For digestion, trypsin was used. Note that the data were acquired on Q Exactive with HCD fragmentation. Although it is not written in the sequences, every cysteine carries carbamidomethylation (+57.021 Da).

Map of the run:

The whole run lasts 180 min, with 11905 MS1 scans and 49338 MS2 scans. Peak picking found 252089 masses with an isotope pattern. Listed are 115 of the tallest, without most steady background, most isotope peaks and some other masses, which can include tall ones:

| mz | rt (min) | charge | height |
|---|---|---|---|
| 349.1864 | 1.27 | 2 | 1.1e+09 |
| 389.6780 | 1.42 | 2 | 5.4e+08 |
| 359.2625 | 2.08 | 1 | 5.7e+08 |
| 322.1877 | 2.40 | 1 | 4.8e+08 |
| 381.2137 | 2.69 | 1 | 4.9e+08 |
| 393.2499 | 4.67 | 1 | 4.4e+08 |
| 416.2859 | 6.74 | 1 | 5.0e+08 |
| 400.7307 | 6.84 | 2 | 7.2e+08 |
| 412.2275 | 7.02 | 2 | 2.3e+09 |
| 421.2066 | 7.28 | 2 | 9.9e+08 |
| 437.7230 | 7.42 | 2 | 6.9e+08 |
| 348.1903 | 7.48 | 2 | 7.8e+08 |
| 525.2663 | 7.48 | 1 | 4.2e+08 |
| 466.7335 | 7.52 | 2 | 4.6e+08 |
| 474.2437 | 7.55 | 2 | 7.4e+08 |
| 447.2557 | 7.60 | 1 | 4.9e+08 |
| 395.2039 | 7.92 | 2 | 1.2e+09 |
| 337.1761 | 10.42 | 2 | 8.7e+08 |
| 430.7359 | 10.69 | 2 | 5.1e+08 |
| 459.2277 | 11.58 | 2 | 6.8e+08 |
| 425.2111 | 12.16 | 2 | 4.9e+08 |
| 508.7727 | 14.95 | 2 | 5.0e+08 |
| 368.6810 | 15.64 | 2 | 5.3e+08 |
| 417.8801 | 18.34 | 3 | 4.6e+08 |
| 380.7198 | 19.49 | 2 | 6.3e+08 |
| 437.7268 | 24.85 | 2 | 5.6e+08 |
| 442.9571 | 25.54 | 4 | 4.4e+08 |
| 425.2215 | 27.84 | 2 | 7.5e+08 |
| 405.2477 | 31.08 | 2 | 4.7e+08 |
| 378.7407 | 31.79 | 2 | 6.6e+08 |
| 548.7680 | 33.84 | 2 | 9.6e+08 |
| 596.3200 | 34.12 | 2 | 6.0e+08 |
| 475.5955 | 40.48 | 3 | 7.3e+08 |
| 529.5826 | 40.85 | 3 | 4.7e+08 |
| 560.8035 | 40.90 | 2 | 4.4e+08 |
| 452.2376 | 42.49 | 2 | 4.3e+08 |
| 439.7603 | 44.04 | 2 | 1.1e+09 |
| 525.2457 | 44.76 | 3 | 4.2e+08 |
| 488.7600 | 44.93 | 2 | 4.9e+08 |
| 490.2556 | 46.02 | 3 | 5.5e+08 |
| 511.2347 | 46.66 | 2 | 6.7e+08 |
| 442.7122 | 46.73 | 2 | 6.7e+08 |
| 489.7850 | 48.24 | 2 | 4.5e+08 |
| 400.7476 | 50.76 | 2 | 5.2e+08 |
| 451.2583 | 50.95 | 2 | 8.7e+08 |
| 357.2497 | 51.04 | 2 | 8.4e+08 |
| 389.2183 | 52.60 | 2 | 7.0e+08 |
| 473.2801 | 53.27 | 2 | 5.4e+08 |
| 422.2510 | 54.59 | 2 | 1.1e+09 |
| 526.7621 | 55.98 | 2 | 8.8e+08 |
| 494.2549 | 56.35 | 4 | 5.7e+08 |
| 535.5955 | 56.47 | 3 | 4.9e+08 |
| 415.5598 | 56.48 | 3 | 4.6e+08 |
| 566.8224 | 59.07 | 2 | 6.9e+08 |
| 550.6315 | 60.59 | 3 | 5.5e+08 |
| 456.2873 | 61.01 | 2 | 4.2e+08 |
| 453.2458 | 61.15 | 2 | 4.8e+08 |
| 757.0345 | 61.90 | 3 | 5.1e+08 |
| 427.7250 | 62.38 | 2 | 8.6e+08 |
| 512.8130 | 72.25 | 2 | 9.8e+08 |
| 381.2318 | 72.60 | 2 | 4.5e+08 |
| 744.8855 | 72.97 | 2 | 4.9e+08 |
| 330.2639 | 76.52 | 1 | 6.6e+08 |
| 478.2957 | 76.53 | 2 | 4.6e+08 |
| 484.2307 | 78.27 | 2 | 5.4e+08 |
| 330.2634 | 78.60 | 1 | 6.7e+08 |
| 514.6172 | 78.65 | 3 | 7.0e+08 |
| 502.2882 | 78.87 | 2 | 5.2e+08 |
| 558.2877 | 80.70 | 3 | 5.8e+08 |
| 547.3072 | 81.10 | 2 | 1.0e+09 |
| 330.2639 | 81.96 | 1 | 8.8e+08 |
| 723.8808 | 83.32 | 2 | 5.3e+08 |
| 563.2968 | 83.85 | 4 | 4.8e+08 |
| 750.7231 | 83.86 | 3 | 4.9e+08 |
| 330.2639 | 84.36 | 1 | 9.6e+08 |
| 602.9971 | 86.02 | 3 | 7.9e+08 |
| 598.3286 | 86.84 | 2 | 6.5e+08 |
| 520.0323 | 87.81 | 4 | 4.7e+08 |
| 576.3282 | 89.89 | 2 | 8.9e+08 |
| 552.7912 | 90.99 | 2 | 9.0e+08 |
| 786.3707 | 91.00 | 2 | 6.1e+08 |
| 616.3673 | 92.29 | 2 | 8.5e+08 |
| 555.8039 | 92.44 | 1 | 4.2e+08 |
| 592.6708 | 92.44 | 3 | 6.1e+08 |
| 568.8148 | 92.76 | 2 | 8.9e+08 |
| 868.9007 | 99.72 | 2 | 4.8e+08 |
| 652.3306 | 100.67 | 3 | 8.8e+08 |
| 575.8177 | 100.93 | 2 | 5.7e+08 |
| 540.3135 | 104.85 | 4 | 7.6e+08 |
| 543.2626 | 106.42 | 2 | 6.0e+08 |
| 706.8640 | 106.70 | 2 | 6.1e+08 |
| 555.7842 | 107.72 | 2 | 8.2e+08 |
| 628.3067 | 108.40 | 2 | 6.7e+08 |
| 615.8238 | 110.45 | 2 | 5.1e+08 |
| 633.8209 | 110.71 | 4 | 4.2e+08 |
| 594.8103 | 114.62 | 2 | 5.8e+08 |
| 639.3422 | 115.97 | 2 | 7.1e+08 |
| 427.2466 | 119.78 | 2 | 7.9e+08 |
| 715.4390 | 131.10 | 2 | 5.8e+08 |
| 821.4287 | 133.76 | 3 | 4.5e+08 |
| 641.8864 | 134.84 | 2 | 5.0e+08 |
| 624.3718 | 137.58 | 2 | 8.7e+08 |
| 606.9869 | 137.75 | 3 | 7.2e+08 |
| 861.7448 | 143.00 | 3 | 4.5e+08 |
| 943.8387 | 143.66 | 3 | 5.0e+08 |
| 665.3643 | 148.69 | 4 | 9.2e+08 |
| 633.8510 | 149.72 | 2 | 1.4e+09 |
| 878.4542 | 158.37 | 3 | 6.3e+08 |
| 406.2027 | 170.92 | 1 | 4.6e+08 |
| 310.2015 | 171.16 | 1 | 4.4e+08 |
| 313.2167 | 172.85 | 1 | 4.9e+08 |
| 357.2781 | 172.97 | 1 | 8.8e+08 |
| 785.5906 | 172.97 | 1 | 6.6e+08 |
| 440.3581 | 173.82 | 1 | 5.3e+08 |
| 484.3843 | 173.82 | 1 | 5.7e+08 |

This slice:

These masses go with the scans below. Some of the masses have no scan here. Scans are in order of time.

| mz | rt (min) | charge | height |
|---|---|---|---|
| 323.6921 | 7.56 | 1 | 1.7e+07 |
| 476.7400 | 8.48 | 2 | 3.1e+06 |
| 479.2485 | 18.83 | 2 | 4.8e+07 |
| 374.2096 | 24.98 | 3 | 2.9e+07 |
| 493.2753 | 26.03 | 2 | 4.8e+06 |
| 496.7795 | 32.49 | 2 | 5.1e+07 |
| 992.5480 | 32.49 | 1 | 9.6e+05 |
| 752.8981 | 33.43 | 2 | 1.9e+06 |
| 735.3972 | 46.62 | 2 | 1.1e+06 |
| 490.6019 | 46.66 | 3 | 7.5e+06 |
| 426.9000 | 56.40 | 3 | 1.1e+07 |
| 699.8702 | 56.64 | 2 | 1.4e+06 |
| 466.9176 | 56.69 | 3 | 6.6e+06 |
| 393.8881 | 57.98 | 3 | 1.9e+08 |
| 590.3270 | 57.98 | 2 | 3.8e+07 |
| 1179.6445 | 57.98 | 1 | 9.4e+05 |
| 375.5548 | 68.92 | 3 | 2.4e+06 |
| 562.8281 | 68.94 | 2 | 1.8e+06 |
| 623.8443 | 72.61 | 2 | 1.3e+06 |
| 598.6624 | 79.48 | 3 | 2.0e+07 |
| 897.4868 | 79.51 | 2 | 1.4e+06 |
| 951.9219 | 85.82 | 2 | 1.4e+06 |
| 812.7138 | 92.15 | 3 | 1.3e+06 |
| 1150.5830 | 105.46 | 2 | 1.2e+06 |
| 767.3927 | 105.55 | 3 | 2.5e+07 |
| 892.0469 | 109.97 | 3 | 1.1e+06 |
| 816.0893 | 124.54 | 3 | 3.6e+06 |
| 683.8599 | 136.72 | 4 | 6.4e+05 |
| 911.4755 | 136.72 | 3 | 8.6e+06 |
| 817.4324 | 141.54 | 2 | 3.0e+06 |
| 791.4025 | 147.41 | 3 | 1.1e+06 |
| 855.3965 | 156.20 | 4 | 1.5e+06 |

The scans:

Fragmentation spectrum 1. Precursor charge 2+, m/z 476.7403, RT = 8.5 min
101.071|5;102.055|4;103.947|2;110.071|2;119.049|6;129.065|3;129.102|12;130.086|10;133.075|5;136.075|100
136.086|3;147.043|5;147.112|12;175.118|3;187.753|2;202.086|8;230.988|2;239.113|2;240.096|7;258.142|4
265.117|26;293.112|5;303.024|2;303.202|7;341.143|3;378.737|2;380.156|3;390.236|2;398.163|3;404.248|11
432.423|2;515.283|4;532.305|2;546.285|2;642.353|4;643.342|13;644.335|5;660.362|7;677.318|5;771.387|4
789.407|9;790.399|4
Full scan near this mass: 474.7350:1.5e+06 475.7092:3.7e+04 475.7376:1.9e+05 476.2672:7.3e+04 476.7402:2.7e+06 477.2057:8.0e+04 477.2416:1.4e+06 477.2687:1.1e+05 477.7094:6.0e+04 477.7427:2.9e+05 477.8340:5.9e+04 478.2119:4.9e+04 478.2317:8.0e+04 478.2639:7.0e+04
Candidates:
1) YEQQTGVK | 0.98
Marked peaks: immonium Q (101.07), immonium E (102.06), y1-H2O (129.10), y1-NH3 (130.09), immonium Y (136.08), y1 (147.11), y5-NH3++ (258.14), a2 (265.12), b2 (293.11), y3 (303.20), y4 (404.25), y5-NH3 (515.28), y5 (532.31), y6-H2O (642.35), y6-NH3 (643.34), y6 (660.36), y7-H2O (771.39), y7 (789.41)

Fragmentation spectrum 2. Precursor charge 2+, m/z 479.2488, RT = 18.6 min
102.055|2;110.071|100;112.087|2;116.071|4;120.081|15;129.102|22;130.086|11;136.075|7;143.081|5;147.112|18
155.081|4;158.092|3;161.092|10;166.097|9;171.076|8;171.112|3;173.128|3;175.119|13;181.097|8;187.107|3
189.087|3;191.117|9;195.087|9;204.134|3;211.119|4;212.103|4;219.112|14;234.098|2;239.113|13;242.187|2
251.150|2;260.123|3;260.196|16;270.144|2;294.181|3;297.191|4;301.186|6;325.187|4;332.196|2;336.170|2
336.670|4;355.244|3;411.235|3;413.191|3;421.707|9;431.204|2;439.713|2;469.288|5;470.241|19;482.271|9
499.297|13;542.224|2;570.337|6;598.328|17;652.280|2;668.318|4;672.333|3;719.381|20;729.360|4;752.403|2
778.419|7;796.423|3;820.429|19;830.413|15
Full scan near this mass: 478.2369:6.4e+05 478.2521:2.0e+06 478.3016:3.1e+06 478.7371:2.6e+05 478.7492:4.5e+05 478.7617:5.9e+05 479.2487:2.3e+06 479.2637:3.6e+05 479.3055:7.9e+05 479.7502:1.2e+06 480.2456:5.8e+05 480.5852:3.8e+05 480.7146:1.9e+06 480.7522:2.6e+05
Candidates:
1) HTGYPGGIR | 0.95
Marked peaks: immonium H (110.07), immonium R-NH3 (112.09), immonium Y (136.08), internal PG (155.08), y1-NH3 (158.09), internal GI (171.11), y1 (175.12), a2 (211.12), internal PGG (212.10), b2 (239.11), internal PGGI (325.19), prec-H2O++ (470.24), y5-NH3 (482.27), y5 (499.30), b7-H2O (652.28), y7 (719.38), y8 (820.43)

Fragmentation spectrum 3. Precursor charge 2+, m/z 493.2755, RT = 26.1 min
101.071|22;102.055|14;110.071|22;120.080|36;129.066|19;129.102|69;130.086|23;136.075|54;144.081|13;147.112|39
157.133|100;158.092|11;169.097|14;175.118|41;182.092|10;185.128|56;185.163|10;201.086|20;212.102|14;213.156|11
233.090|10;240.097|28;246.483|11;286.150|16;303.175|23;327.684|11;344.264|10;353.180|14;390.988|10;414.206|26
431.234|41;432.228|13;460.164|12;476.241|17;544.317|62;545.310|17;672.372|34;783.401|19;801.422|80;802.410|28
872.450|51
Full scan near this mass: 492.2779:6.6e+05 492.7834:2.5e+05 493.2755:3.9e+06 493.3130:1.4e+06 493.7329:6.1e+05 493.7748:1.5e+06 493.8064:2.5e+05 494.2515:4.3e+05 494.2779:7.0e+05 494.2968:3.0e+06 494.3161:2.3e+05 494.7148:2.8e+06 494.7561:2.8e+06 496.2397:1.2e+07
Candidates:
1) LAEQLQQR | 0.99
Marked peaks: immonium Q (101.07), immonium E (102.06), a2 (157.13), y1-NH3 (158.09), y1 (175.12), b2 (185.13), internal AE (201.09), y2-NH3 (286.15), y2 (303.18), y3-NH3 (414.21), y3 (431.23), y4 (544.32), y5 (672.37), y6-H2O (783.40), y6 (801.42), y7 (872.45)

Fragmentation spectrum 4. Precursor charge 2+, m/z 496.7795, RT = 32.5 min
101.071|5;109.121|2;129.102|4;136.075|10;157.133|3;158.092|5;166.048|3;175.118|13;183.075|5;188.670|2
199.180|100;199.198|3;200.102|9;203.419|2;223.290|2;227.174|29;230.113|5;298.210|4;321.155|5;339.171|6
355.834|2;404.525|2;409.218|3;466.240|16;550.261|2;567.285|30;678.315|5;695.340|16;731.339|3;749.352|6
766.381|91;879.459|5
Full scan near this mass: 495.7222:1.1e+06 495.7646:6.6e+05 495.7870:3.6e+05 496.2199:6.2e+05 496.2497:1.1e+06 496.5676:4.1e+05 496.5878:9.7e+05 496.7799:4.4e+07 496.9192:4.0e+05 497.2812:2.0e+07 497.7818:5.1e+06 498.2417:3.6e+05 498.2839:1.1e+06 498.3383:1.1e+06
Candidates:
1) LIAQTGAYR | 0.99
Marked peaks: immonium Q (101.07), immonium Y (136.08), y1-NH3 (158.09), y1 (175.12), a2 (199.18), internal AQ (200.10), b2 (227.17), internal QT (230.11), b3 (298.21), y2-NH3 (321.16), y6-H2O++ (339.17), y3 (409.22), y4 (466.24), y5-NH3 (550.26), y5 (567.29), y6-NH3 (678.32), y6 (695.34), y7-NH3 (749.35), y7 (766.38), y8 (879.46)

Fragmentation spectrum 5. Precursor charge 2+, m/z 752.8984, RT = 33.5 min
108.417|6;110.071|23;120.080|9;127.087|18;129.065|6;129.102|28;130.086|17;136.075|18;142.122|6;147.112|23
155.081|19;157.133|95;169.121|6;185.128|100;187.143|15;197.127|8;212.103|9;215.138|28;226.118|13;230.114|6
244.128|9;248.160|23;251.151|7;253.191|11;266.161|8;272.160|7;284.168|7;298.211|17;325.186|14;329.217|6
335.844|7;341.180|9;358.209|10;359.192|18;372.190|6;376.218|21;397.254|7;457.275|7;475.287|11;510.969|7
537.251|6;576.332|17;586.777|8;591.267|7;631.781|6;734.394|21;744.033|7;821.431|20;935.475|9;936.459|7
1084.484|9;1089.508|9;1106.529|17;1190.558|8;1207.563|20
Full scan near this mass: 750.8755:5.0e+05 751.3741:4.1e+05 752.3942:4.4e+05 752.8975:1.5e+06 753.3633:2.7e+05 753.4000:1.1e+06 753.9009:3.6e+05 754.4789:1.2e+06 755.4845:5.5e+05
Candidates:
1) AIITGNNSGTTVQTK | 0.99
Marked peaks: y1-H2O (129.10), y1-NH3 (130.09), y1 (147.11), a2 (157.13), b2 (185.13), internal IT-CO (187.14), internal IT-H2O (197.13), internal QT-H2O (212.10), internal IT (215.14), internal QT (230.11), y2 (248.16), internal ITG (272.16), b3 (298.21), y3-H2O (358.21), y3-NH3 (359.19), y3 (376.22), y4-H2O (457.28), y4 (475.29), y5 (576.33), y7 (734.39), y8 (821.43), y9 (935.48), y11-NH3 (1089.51), y11 (1106.53), y12-NH3 (1190.56)

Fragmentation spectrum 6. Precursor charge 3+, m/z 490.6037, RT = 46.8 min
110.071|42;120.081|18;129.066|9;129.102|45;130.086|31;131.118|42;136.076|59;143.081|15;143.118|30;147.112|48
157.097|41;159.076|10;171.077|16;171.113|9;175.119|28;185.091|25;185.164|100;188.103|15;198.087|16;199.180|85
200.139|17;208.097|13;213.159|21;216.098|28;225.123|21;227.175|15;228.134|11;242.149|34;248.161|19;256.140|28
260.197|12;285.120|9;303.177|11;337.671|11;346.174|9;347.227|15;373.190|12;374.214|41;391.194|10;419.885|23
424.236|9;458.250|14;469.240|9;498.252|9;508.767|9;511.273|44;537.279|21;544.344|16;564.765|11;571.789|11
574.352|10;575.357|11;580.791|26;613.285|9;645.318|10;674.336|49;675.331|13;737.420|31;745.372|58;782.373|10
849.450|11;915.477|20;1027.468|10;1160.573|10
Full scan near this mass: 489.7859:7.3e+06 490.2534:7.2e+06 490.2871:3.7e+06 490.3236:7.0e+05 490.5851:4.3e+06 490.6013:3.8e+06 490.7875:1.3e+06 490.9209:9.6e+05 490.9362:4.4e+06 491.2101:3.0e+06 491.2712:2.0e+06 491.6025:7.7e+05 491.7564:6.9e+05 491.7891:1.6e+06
Candidates:
1) LVPSGTGLAYHAQR | 0.90
Marked peaks: immonium H (110.07), immonium Y (136.08), internal GL-CO (143.12), internal PS-CO (157.10), internal GT (159.08), internal GL (171.11), y1 (175.12), internal PS (185.09), a2 (185.16), internal GTG-H2O (198.09), b2 (213.16), internal GTG (216.10), internal GLA (242.15), y4++ (256.14), y2 (303.18), y5++ (337.67), y6++ (373.19), y3 (374.21), y12+++ (419.89), y9++ (508.77), y4 (511.27), y10++ (537.28), y11-H2O++ (571.79), y11++ (580.79), y5 (674.34), y6 (745.37), y8 (915.48), y11 (1160.57)

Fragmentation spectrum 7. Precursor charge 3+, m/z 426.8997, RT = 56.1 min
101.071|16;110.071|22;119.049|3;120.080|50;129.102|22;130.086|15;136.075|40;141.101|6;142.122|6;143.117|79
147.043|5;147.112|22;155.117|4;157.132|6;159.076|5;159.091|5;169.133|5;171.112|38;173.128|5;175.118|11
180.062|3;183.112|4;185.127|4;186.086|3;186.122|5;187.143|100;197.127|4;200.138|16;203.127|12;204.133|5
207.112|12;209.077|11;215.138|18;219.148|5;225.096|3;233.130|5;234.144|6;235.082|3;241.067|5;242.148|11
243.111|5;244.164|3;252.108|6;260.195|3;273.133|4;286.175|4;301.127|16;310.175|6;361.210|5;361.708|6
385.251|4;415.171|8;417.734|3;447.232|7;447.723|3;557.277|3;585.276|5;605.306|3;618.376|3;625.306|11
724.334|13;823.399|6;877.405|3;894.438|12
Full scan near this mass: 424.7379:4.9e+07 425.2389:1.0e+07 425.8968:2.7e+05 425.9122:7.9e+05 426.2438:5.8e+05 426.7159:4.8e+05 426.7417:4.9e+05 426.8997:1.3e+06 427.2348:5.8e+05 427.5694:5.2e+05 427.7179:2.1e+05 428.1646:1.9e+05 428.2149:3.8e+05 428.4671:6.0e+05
Candidates:
1) TLAVAVYNHYK | 0.99
Marked peaks: immonium H (110.07), y1-H2O (129.10), y1-NH3 (130.09), immonium Y (136.08), y1 (147.11), a2 (187.14), b2-H2O (197.13), b2 (215.14), internal AVA (242.15), b3 (286.18), y2 (310.18), internal YNH (415.17), y3 (447.23), y7++ (447.72), y5 (724.33), y6 (823.40), y7-NH3 (877.41), y7 (894.44)

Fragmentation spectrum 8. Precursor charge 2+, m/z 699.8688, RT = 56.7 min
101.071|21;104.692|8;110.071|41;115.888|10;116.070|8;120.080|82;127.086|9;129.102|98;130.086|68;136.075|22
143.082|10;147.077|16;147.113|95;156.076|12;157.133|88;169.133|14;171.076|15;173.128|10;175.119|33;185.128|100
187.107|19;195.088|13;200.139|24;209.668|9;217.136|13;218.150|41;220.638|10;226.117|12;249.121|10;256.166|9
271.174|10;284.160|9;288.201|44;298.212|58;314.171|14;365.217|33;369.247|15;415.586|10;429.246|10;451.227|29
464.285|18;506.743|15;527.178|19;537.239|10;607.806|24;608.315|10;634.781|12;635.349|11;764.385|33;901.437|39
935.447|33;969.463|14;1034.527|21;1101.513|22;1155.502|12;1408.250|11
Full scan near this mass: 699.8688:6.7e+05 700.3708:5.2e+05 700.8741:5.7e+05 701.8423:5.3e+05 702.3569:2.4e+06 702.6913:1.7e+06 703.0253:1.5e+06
Candidates:
1) ALLAEHGNEVFAK | 0.99
Marked peaks: immonium H (110.07), immonium F (120.08), y1-H2O (129.10), y1-NH3 (130.09), y1 (147.11), a2 (157.13), b2 (185.13), internal HG (195.09), y2-H2O (200.14), y2 (218.15), b3 (298.21), internal LAE (314.17), y3 (365.22), b4 (369.25), y8++ (451.23), y4 (464.29), y9-H2O++ (506.74), y11++ (607.81), b6 (635.35), y7 (764.39), y8 (901.44), b9 (935.45), b10 (1034.53), y10 (1101.51)

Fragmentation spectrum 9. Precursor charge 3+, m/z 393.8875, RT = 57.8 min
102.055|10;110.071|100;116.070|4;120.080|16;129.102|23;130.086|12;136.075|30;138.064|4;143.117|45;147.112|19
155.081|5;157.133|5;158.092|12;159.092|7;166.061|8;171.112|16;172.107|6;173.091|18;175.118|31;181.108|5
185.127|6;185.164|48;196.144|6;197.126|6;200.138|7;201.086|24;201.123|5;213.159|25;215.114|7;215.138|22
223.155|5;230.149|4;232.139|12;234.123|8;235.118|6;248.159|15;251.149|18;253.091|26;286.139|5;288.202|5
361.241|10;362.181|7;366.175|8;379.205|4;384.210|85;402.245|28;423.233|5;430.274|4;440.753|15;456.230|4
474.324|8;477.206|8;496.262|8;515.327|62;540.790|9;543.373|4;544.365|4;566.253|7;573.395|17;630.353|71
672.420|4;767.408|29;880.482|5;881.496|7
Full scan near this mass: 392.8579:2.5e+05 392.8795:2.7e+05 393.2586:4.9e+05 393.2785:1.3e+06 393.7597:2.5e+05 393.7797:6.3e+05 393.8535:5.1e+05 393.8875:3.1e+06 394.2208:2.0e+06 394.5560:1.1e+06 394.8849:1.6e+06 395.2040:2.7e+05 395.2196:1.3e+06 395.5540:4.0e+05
Candidates:
1) VAEIHDLGIGR | 0.99
Marked peaks: immonium E (102.06), immonium H (110.07), a2 (143.12), y1-NH3 (158.09), b2 (171.11), internal AE-CO (173.09), y1 (175.12), internal AE (201.09), y2-NH3 (215.11), internal IH-CO (223.16), y2 (232.14), internal IH (251.15), internal HD (253.09), internal DLG (286.14), internal IHD (366.18), y7++ (384.21), y4 (402.25), y8++ (440.75), y9-H2O++ (496.26), y5 (515.33), y10++ (540.79), y6 (630.35), y7 (767.41)

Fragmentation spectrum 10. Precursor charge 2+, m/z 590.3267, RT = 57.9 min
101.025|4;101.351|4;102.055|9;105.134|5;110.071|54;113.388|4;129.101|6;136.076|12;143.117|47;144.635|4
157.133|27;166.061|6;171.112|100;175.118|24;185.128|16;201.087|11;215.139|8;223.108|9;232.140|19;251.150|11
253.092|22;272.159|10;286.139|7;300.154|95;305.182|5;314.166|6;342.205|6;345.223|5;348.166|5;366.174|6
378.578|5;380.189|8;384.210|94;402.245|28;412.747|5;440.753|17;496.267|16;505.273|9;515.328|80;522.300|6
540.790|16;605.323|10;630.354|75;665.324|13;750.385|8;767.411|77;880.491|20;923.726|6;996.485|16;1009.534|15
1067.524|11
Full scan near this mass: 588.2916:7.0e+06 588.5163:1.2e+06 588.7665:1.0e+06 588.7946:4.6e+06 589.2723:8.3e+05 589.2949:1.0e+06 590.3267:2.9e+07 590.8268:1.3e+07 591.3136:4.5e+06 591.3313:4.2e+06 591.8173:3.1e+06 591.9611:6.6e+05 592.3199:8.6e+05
Same neutral mass as scan 9, in a different charge state and at about the same time. Recurring here: scan 9's y2, y4, y5, y6, y7, y7++, y8++ and y10++.
Candidates:
1) VAEIHDLGIGR | 0.99
Marked peaks: immonium E (102.06), immonium H (110.07), a2 (143.12), b2 (171.11), y1 (175.12), internal AE (201.09), y2 (232.14), internal IH (251.15), internal HD (253.09), a3 (272.16), internal DLG (286.14), b3 (300.15), y3 (345.22), internal IHD (366.17), internal EIH (380.19), y7++ (384.21), y4 (402.25), y8++ (440.75), y9-H2O++ (496.27), y9++ (505.27), y5 (515.33), y10++ (540.79), y6 (630.35), b6 (665.32), y7-NH3 (750.39), y7 (767.41), y8 (880.49), y9 (1009.53)

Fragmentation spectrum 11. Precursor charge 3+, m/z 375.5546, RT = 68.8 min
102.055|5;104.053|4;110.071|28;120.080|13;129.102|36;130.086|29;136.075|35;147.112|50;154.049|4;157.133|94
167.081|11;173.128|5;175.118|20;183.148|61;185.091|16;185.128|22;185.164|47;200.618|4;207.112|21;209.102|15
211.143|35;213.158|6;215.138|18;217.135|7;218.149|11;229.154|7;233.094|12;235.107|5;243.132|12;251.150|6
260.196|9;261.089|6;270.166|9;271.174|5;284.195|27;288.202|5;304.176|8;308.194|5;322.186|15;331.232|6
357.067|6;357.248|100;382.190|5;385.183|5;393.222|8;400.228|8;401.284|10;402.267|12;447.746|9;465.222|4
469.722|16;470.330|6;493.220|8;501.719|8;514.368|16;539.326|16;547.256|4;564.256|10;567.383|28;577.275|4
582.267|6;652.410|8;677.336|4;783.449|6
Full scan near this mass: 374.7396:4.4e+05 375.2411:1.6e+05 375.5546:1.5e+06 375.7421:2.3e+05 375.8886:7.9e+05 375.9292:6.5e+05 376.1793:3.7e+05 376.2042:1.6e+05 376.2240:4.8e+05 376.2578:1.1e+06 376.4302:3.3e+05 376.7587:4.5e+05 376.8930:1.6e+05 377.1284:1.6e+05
Candidates:
1) VIEMIHALAK | 0.99
Marked peaks: immonium E (102.06), immonium M (104.05), immonium H (110.07), y1-H2O (129.10), y1-NH3 (130.09), y1 (147.11), a2 (185.16), b2 (213.16), y2 (218.15), y5++ (270.17), internal IHA (322.19), y3 (331.23), internal MIH (382.19), internal HALA (393.22), y4 (402.27), y8-H2O++ (447.75), y5 (539.33), y6 (652.41), y7 (783.45)

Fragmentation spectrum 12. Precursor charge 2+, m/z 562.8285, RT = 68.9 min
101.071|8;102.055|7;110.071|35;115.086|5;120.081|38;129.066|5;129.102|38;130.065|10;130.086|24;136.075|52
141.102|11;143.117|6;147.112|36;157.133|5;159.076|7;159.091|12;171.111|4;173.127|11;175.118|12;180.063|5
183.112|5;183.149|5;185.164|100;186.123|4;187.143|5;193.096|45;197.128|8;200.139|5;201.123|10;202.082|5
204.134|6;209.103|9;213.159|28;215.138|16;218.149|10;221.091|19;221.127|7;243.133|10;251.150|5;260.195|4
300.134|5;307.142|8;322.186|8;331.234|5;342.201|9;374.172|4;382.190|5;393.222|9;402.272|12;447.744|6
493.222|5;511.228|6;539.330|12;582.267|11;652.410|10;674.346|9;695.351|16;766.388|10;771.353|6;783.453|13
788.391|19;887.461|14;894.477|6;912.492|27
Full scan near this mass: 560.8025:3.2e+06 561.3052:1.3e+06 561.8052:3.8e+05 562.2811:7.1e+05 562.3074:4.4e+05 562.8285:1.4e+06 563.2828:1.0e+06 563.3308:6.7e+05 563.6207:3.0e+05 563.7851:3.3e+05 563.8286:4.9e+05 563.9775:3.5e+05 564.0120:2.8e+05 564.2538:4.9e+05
Same neutral mass as scan 11, at another charge and at about the same time. The peaks in common include that scan's b2, y1, y2, y3, y4, y5, y6 and y7.
Candidates:
1) VIEMIHALAK | 0.99
Marked peaks: immonium E (102.06), immonium H (110.07), y1-H2O (129.10), y1-NH3 (130.09), y1 (147.11), a2 (185.16), y2-H2O (200.14), y2-NH3 (201.12), b2 (213.16), y2 (218.15), internal IHA (322.19), y3 (331.23), b3 (342.20), internal IEM (374.17), internal MIH (382.19), internal HALA (393.22), y4 (402.27), y8-H2O++ (447.74), internal EMIH (511.23), y5 (539.33), y6 (652.41), y7 (783.45), y8-H2O (894.48), y8 (912.49)

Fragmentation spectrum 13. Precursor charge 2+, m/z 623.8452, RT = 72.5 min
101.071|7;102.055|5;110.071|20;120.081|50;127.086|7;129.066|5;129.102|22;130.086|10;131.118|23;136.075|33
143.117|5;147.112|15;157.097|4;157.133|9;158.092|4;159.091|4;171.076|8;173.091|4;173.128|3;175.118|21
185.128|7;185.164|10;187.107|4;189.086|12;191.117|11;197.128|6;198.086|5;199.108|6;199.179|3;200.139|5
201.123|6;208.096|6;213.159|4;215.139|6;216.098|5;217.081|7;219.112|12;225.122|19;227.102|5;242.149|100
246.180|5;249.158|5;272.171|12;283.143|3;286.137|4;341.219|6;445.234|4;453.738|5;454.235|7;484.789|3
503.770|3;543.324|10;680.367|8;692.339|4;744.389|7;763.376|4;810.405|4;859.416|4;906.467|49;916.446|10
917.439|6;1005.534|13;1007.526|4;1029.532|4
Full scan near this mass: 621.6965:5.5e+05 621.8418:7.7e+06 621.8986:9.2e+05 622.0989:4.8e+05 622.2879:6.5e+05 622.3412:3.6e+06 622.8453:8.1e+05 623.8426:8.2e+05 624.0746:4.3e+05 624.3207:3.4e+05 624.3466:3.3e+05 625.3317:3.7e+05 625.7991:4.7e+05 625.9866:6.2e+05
Candidates:
1) IQVPETQLYR | 0.50
Marked peaks: immonium Q (101.07), immonium E (102.06), immonium Y (136.08), y1-NH3 (158.09), y1 (175.12), b2-NH3 (225.12), b2 (242.15), b3 (341.22), y7++ (453.74), y5 (680.37), y7 (906.47), y8 (1005.53)

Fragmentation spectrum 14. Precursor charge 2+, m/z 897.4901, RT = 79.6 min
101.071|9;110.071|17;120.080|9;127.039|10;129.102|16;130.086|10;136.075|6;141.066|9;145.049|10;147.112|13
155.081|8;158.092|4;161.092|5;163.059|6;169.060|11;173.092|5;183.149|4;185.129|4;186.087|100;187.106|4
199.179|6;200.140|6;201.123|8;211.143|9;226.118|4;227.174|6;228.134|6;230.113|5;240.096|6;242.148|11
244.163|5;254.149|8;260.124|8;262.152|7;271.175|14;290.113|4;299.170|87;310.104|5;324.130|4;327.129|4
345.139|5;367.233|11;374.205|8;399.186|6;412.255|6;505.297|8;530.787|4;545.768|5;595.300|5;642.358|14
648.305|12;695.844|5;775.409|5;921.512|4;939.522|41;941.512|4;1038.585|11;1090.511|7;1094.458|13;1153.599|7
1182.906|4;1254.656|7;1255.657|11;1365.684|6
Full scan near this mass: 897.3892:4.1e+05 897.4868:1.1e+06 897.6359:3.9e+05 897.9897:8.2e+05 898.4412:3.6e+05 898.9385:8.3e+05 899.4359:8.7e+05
Candidates:
1) ANLLQTDVPTVHSASLK | 0.99
Marked peaks: immonium Q (101.07), immonium H (110.07), y1-H2O (129.10), y1-NH3 (130.09), y1 (147.11), a2 (158.09), b2-NH3 (169.06), b2 (186.09), internal LL-CO (199.18), internal NL-CO (200.14), internal TV (201.12), internal LL (227.17), internal NL (228.13), internal QT (230.11), internal LQ (242.15), a3 (271.18), b3 (299.17), internal QTD-H2O (327.13), internal QTD (345.14), b4 (412.26), y5 (505.30), y6 (642.36), y9-H2O (921.51), y9 (939.52), y10 (1038.59), y12 (1254.66), y12 isotope (1255.66), y13-NH3 (1365.68)

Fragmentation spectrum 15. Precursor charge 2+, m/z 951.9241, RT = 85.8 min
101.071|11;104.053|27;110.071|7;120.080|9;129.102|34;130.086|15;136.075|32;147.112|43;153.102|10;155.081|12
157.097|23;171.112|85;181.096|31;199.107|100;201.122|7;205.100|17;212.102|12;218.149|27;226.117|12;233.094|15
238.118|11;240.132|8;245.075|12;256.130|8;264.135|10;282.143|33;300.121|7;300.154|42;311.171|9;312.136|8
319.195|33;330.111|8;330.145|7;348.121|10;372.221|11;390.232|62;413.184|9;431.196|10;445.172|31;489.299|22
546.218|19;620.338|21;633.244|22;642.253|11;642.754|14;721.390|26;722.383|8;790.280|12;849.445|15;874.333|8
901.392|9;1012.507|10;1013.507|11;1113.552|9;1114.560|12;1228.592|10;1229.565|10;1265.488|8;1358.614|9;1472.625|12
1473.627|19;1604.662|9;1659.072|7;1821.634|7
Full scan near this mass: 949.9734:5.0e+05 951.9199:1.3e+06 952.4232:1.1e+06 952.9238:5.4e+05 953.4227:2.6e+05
Candidates:
1) TPTMDEDTYQTMVATAK | 0.99
Marked peaks: immonium Q (101.07), immonium M (104.05), y1-H2O (129.10), y1-NH3 (130.09), immonium Y (136.08), y1 (147.11), a2 (171.11), b2-H2O (181.10), b2 (199.11), y2-NH3 (201.12), internal TM-CO (205.10), y2 (218.15), internal TM (233.09), internal DE (245.08), b3-H2O (282.14), b3 (300.15), internal PTM-H2O (312.14), y3 (319.20), internal TMD-H2O (330.11), internal PTM (330.15), internal TMD (348.12), y4-H2O (372.22), y4 (390.23), b4-H2O (413.18), b4 (431.20), internal PTMD (445.17), y5 (489.30), b5 (546.22), y6 (620.34), y7 (721.39), b7 (790.28), y8 (849.45), y16++ (901.39), y9 (1012.51), y9 isotope (1013.51), y10 (1113.55), y10 isotope (1114.56), y11 (1228.59), b11-H2O (1265.49)

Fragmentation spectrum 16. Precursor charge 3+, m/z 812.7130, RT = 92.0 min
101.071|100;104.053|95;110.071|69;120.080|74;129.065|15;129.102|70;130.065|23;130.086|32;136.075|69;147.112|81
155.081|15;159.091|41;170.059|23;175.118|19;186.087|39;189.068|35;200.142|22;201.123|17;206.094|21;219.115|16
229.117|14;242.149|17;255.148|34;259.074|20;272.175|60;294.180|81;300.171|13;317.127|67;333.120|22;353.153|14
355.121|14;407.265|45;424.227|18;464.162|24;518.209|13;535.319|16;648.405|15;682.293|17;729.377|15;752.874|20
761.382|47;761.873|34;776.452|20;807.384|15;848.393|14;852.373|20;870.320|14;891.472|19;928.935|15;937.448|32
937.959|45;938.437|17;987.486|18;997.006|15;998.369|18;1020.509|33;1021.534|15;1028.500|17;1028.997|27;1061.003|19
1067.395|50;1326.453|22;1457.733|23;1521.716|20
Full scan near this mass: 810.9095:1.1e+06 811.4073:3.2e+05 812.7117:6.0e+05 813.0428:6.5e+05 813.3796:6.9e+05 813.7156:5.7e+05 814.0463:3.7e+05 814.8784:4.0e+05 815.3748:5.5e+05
Candidates:
1) MGQM[Oxidation]VTNHPGTM[Oxidation]VEDQLQLFK | 0.90
2) M[Oxidation]GQMVTNHPGTM[Oxidation]VEDQLQLFK | 0.05
Localization is not certain.
Marked peaks (best match): immonium Q (101.07), immonium M (104.05), immonium H (110.07), immonium F (120.08), y1-H2O (129.10), y1-NH3 (130.09), y1 (147.11), b2 (189.07), y2 (294.18), b3 (317.13), internal GQM[Oxidation] (333.12), internal TNH (353.15), y3 (407.27), b4 (464.16), y4 (535.32), y5 (648.41), y13-NH3++ (752.87), y13++ (761.38), y16-NH3++ (928.94), y16++ (937.45)

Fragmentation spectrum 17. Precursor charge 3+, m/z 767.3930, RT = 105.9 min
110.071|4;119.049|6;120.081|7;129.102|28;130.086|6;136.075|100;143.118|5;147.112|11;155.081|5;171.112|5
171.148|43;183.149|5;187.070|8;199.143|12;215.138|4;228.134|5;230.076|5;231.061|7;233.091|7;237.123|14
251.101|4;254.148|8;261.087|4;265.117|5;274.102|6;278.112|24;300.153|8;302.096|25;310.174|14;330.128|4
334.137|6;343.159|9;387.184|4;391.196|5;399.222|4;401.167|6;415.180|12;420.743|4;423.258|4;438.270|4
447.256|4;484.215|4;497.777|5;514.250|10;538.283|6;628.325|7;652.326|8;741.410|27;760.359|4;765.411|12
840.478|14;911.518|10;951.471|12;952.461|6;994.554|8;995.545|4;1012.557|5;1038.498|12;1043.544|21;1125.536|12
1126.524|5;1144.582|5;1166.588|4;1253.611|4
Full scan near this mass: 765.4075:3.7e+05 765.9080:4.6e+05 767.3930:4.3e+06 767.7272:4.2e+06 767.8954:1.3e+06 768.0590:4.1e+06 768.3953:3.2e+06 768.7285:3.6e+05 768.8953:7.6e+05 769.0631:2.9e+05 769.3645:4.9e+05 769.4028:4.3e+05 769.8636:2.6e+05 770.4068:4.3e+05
Candidates:
1) KVVDDALVATYSSGEINDIYK | 0.99
Marked peaks: y1-H2O (129.10), y1-NH3 (130.09), immonium Y (136.08), internal VA-CO (143.12), y1 (147.11), internal VA (171.11), internal VV-CO (171.15), internal DA (187.07), internal VV (199.14), internal IN (228.13), internal ND (230.08), internal DD (231.06), internal YS-H2O (233.09), internal TY-CO (237.12), internal YS (251.10), internal TY (265.12), internal SGE (274.10), internal DAL (300.15), internal DDA (302.10), y2 (310.17), internal VDD (330.13), internal IND (343.16), internal SGEI (387.18), internal DALV (399.22), internal VDDA (401.17), internal DDAL (415.18), b8++ (420.74), y3 (423.26), b9-H2O++ (447.26), b10-H2O++ (497.78), y4 (538.28), b6 (628.33), y5 (652.33), b7 (741.41), y6 (765.41), b8 (840.48), b9 (911.52), y8 (951.47), b10-H2O (994.55), b10-NH3 (995.55), b10 (1012.56), y9 (1038.50), y10 (1125.54)

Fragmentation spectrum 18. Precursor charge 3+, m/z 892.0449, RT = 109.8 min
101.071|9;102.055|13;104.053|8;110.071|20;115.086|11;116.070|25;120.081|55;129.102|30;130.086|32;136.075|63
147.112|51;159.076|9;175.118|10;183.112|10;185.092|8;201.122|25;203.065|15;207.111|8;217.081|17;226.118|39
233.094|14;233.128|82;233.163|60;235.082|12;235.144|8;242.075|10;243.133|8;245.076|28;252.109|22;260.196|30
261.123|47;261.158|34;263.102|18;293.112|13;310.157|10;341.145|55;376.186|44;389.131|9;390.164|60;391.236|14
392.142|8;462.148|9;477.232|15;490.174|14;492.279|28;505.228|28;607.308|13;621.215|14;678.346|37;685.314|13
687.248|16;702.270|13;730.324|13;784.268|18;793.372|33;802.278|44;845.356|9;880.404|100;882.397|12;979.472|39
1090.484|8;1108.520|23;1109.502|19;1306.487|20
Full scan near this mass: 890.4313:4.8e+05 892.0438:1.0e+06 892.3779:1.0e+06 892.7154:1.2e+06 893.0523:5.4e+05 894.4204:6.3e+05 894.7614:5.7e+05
Candidates:
1) IFDEPQDSGSDDPYEVSDADTMIK | 0.99
Marked peaks: immonium Q (101.07), immonium E (102.06), immonium M (104.05), immonium F (120.08), y1-H2O (129.10), y1-NH3 (130.09), immonium Y (136.08), y1 (147.11), internal DS (203.07), internal DT (217.08), internal PQ (226.12), internal TM (233.09), internal PY-CO (233.13), a2 (233.16), internal DE (245.08), y2 (260.20), internal PY (261.12), b2 (261.16), internal FD (263.10), internal YE (293.11), internal PQD (341.15), b3 (376.19), internal SDAD (389.13), internal PYE (390.16), y3 (391.24), internal FDE (392.14), a4 (477.23), y4 (492.28), b4 (505.23), y5 (607.31), y6 (678.35), y7 (793.37), b7 (845.36), y8 (880.40), y9 (979.47), y10 (1108.52), b12 (1306.49)

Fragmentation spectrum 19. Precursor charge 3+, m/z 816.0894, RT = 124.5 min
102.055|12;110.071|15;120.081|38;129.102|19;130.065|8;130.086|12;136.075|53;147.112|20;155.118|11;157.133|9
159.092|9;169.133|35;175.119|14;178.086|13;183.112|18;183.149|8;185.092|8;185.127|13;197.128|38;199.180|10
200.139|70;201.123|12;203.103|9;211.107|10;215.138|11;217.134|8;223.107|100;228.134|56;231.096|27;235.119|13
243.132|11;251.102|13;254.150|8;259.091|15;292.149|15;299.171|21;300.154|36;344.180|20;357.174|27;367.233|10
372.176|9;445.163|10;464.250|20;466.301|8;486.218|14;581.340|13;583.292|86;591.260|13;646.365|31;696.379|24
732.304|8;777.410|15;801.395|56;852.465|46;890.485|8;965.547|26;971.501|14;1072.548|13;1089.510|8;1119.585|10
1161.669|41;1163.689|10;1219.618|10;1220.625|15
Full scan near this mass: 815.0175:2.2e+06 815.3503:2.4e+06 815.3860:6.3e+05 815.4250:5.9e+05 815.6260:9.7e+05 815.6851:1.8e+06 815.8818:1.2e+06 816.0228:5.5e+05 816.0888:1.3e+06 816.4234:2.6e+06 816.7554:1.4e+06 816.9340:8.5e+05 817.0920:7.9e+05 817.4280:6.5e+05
Candidates:
1) NLEELENNTDIPVIGVIPHSSR | 0.90
Marked peaks: immonium E (102.06), immonium H (110.07), y1 (175.12), a2 (200.14), b2-NH3 (211.11), b2 (228.13), y5++ (292.15), b3 (357.17), internal PVIG (367.23), internal LEE (372.18), internal NNTD (445.16), internal PVIGV (466.30), b4 (486.22), y11++ (581.34), y5 (583.29), y6 (696.38), y8 (852.47), y9 (965.55), y11 (1161.67)

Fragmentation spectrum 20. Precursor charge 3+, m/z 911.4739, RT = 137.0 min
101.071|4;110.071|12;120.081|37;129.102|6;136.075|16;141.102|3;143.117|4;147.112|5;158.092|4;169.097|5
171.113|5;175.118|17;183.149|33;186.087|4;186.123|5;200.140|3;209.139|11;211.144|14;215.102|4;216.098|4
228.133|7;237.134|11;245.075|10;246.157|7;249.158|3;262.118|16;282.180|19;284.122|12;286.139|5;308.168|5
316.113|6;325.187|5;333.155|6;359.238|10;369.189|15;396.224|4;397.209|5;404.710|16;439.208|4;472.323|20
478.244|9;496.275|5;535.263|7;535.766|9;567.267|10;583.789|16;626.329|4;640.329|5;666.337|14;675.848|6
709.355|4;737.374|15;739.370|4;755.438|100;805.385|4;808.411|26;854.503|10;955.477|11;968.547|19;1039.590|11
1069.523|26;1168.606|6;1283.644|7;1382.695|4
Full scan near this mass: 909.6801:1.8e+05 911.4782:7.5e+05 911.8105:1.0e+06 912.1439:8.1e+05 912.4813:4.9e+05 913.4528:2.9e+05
Candidates:
1) HVAMQVAAFNPIAVDEANVPADILAR | 0.99
Marked peaks: immonium Q (101.07), immonium H (110.07), immonium F (120.08), internal PA-CO (141.10), internal VA-CO (143.12), y1-NH3 (158.09), internal PA (169.10), internal VA (171.11), y1 (175.12), internal PI-CO (183.15), internal AN (186.09), internal QV-CO (200.14), a2 (209.14), internal PI (211.14), internal VD (215.10), internal QV (228.13), b2 (237.13), internal DE (245.08), y2 (246.16), internal FN (262.12), internal PIA (282.18), internal PAD (284.12), internal AVD (286.14), b3 (308.17), internal DEA (316.11), internal NPI (325.19), internal AFN (333.16), y3 (359.24), b7++ (369.19), internal NPIA (396.22), internal PADI (397.21), b8++ (404.71), b4 (439.21), y4 (472.32), b9++ (478.24), internal PIAVD (496.28), b10++ (535.26), b10++ isotope (535.77), b5 (567.27), b11++ (583.79), b12++ (640.33), b6 (666.34), b13++ (675.85), b7 (737.37), y7 (755.44), b8 (808.41), y8 (854.50), b9 (955.48), y9 (968.55), y10 (1039.59), b10 (1069.52), y12 (1283.64)

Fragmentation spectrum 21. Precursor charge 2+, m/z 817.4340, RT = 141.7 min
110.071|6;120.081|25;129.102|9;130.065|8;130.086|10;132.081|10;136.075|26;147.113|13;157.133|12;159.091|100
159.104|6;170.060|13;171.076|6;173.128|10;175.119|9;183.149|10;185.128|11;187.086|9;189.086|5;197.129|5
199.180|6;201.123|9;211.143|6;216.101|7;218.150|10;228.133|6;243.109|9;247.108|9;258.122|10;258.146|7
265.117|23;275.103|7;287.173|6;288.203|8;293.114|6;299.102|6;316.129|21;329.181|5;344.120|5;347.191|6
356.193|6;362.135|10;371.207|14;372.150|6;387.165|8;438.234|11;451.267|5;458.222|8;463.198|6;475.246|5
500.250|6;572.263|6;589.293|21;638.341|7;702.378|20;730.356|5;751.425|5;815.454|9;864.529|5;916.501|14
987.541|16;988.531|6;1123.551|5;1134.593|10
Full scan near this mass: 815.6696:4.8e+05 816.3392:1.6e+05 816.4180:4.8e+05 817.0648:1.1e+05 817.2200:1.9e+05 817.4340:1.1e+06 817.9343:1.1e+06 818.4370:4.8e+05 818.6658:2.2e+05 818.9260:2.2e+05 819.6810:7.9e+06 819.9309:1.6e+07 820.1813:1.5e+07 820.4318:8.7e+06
Candidates:
1) LAWEFATLLNQEAK | 0.99
Marked peaks: immonium F (120.08), y1-H2O (129.10), y1-NH3 (130.09), y1 (147.11), a2 (157.13), immonium W (159.09), b2 (185.13), y2-NH3 (201.12), y2 (218.15), internal LN (228.13), internal NQ (243.11), internal AW (258.12), internal WE (316.13), y3-H2O (329.18), y3 (347.19), internal LNQ (356.19), b3 (371.21), internal NQE (372.15), internal AWE (387.17), y4-NH3 (458.22), internal WEF (463.20), y4 (475.25), b4 (500.25), y5-NH3 (572.26), y5 (589.29), y6 (702.38), y7 (815.45), y8 (916.50), y9 (987.54), y10 (1134.59)

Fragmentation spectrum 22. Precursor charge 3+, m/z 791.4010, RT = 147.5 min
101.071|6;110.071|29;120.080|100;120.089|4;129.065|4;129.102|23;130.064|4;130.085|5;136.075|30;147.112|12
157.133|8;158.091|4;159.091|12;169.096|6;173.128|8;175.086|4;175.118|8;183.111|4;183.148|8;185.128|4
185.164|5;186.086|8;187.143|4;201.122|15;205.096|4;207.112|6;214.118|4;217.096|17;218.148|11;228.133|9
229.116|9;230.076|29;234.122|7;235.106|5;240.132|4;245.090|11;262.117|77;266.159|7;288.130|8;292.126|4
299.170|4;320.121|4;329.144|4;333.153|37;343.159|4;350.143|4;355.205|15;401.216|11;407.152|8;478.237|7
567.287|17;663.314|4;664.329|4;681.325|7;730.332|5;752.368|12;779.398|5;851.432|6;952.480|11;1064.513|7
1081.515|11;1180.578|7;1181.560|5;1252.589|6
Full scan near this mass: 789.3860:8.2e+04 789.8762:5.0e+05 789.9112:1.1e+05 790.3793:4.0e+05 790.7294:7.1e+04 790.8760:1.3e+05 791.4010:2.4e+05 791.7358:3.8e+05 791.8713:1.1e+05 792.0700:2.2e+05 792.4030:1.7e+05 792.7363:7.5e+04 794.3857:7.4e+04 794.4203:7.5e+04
Candidates:
1) FNALSGFDLNLVETVANPDHKA | 0.99
Marked peaks: immonium H (110.07), immonium F (120.08), internal AL-CO (157.13), internal NA-CO (158.09), internal AL (185.13), internal NA (186.09), y2-NH3 (201.12), internal GF (205.10), y2 (218.15), internal LN (228.13), internal DL (229.12), a2 (234.12), b2-NH3 (245.09), b2 (262.12), internal HK (266.16), internal SGF (292.13), internal NAL (299.17), internal GFD (320.12), b3 (333.15), internal DLN (343.16), internal PDH (350.14), y3 (355.21), internal SGFD (407.15), internal PDHK (478.24), y5 (567.29), y6-H2O (663.31), y6 (681.33), y7 (752.37), y8 (851.43), y9 (952.48), y10 (1081.52), y11 (1180.58)

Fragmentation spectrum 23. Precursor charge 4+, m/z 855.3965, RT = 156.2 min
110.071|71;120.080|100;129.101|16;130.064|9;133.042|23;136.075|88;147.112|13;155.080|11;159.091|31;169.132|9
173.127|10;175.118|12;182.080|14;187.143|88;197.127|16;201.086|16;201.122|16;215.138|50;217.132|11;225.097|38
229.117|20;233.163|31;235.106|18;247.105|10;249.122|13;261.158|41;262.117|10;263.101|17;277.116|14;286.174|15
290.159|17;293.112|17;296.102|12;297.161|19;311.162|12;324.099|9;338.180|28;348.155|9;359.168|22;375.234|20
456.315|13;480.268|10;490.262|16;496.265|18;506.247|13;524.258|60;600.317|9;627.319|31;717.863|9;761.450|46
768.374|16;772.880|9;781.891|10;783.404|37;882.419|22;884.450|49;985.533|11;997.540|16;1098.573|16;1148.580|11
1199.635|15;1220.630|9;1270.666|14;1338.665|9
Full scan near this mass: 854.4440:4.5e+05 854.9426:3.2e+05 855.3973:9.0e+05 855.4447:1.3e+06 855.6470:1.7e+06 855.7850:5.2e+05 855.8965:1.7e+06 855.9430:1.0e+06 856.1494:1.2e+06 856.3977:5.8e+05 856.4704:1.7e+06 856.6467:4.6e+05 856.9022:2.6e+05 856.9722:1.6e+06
Candidates:
1) HSLWPFNFGTSCCYVEYATTLTGVHDLSR | 0.99
Marked peaks: immonium H (110.07), immonium F (120.08), immonium C(cam) (133.04), immonium Y (136.08), immonium W (159.09), internal SL-CO (173.13), y1 (175.12), internal TL-CO (187.14), internal TL-H2O (197.13), internal SL (201.12), internal TL (215.14), b2 (225.10), internal VE (229.12), internal YA (235.11), internal FN (262.12), internal EY (293.11), internal CY-CO (296.10), b5++ (311.16), internal CY (324.10), b3 (338.18), internal PFN (359.17), y3 (375.23), y4 (490.26), a4 (496.27), b4-H2O (506.25), b4 (524.26), y11++ (600.32), y5 (627.32), b6 (768.37), y14-H2O++ (772.88), y14++ (781.89), y7 (783.40), b7 (882.42), y8 (884.45), y9 (997.54), y10 (1098.57), y11 (1199.64), y12 (1270.67)

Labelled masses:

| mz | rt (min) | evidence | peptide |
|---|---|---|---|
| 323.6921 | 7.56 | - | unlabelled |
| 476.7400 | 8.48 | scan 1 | YEQQTGVK |
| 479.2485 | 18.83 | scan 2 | HTGYPGGIR |
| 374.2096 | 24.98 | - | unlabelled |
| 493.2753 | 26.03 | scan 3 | LAEQLQQR |
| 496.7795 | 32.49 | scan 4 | LIAQTGAYR |
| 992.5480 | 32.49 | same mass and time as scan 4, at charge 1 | LIAQTGAYR |
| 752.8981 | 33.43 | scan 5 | AIITGNNSGTTVQTK |
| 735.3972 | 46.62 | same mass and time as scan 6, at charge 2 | LVPSGTGLAYHAQR |
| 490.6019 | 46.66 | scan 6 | LVPSGTGLAYHAQR |
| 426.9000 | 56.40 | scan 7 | TLAVAVYNHYK |
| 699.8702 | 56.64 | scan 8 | ALLAEHGNEVFAK |
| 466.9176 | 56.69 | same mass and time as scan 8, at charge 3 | ALLAEHGNEVFAK |
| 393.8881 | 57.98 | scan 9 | VAEIHDLGIGR |
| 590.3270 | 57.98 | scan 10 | VAEIHDLGIGR |
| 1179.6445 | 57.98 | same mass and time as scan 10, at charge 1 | VAEIHDLGIGR |
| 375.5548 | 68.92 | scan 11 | VIEMIHALAK |
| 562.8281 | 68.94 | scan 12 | VIEMIHALAK |
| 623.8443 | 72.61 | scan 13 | IQVPETQLYR (uncertain) |
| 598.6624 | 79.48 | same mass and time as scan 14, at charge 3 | ANLLQTDVPTVHSASLK |
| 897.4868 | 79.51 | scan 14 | ANLLQTDVPTVHSASLK |
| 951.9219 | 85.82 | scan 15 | TPTMDEDTYQTMVATAK |
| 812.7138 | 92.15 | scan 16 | MGQM[Oxidation]VTNHPGTM[Oxidation]VEDQLQLFK (site uncertain) |
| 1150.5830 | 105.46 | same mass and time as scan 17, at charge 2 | KVVDDALVATYSSGEINDIYK |
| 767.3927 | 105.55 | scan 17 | KVVDDALVATYSSGEINDIYK |
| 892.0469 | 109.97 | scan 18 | IFDEPQDSGSDDPYEVSDADTMIK |
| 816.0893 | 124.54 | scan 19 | NLEELENNTDIPVIGVIPHSSR |
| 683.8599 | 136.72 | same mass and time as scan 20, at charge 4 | HVAMQVAAFNPIAVDEANVPADILAR |
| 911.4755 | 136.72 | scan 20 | HVAMQVAAFNPIAVDEANVPADILAR |
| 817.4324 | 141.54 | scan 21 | LAWEFATLLNQEAK |
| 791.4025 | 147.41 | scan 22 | FNALSGFDLNLVETVANPDHKA |
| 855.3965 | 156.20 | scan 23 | HSLWPFNFGTSCCYVEYATTLTGVHDLSR |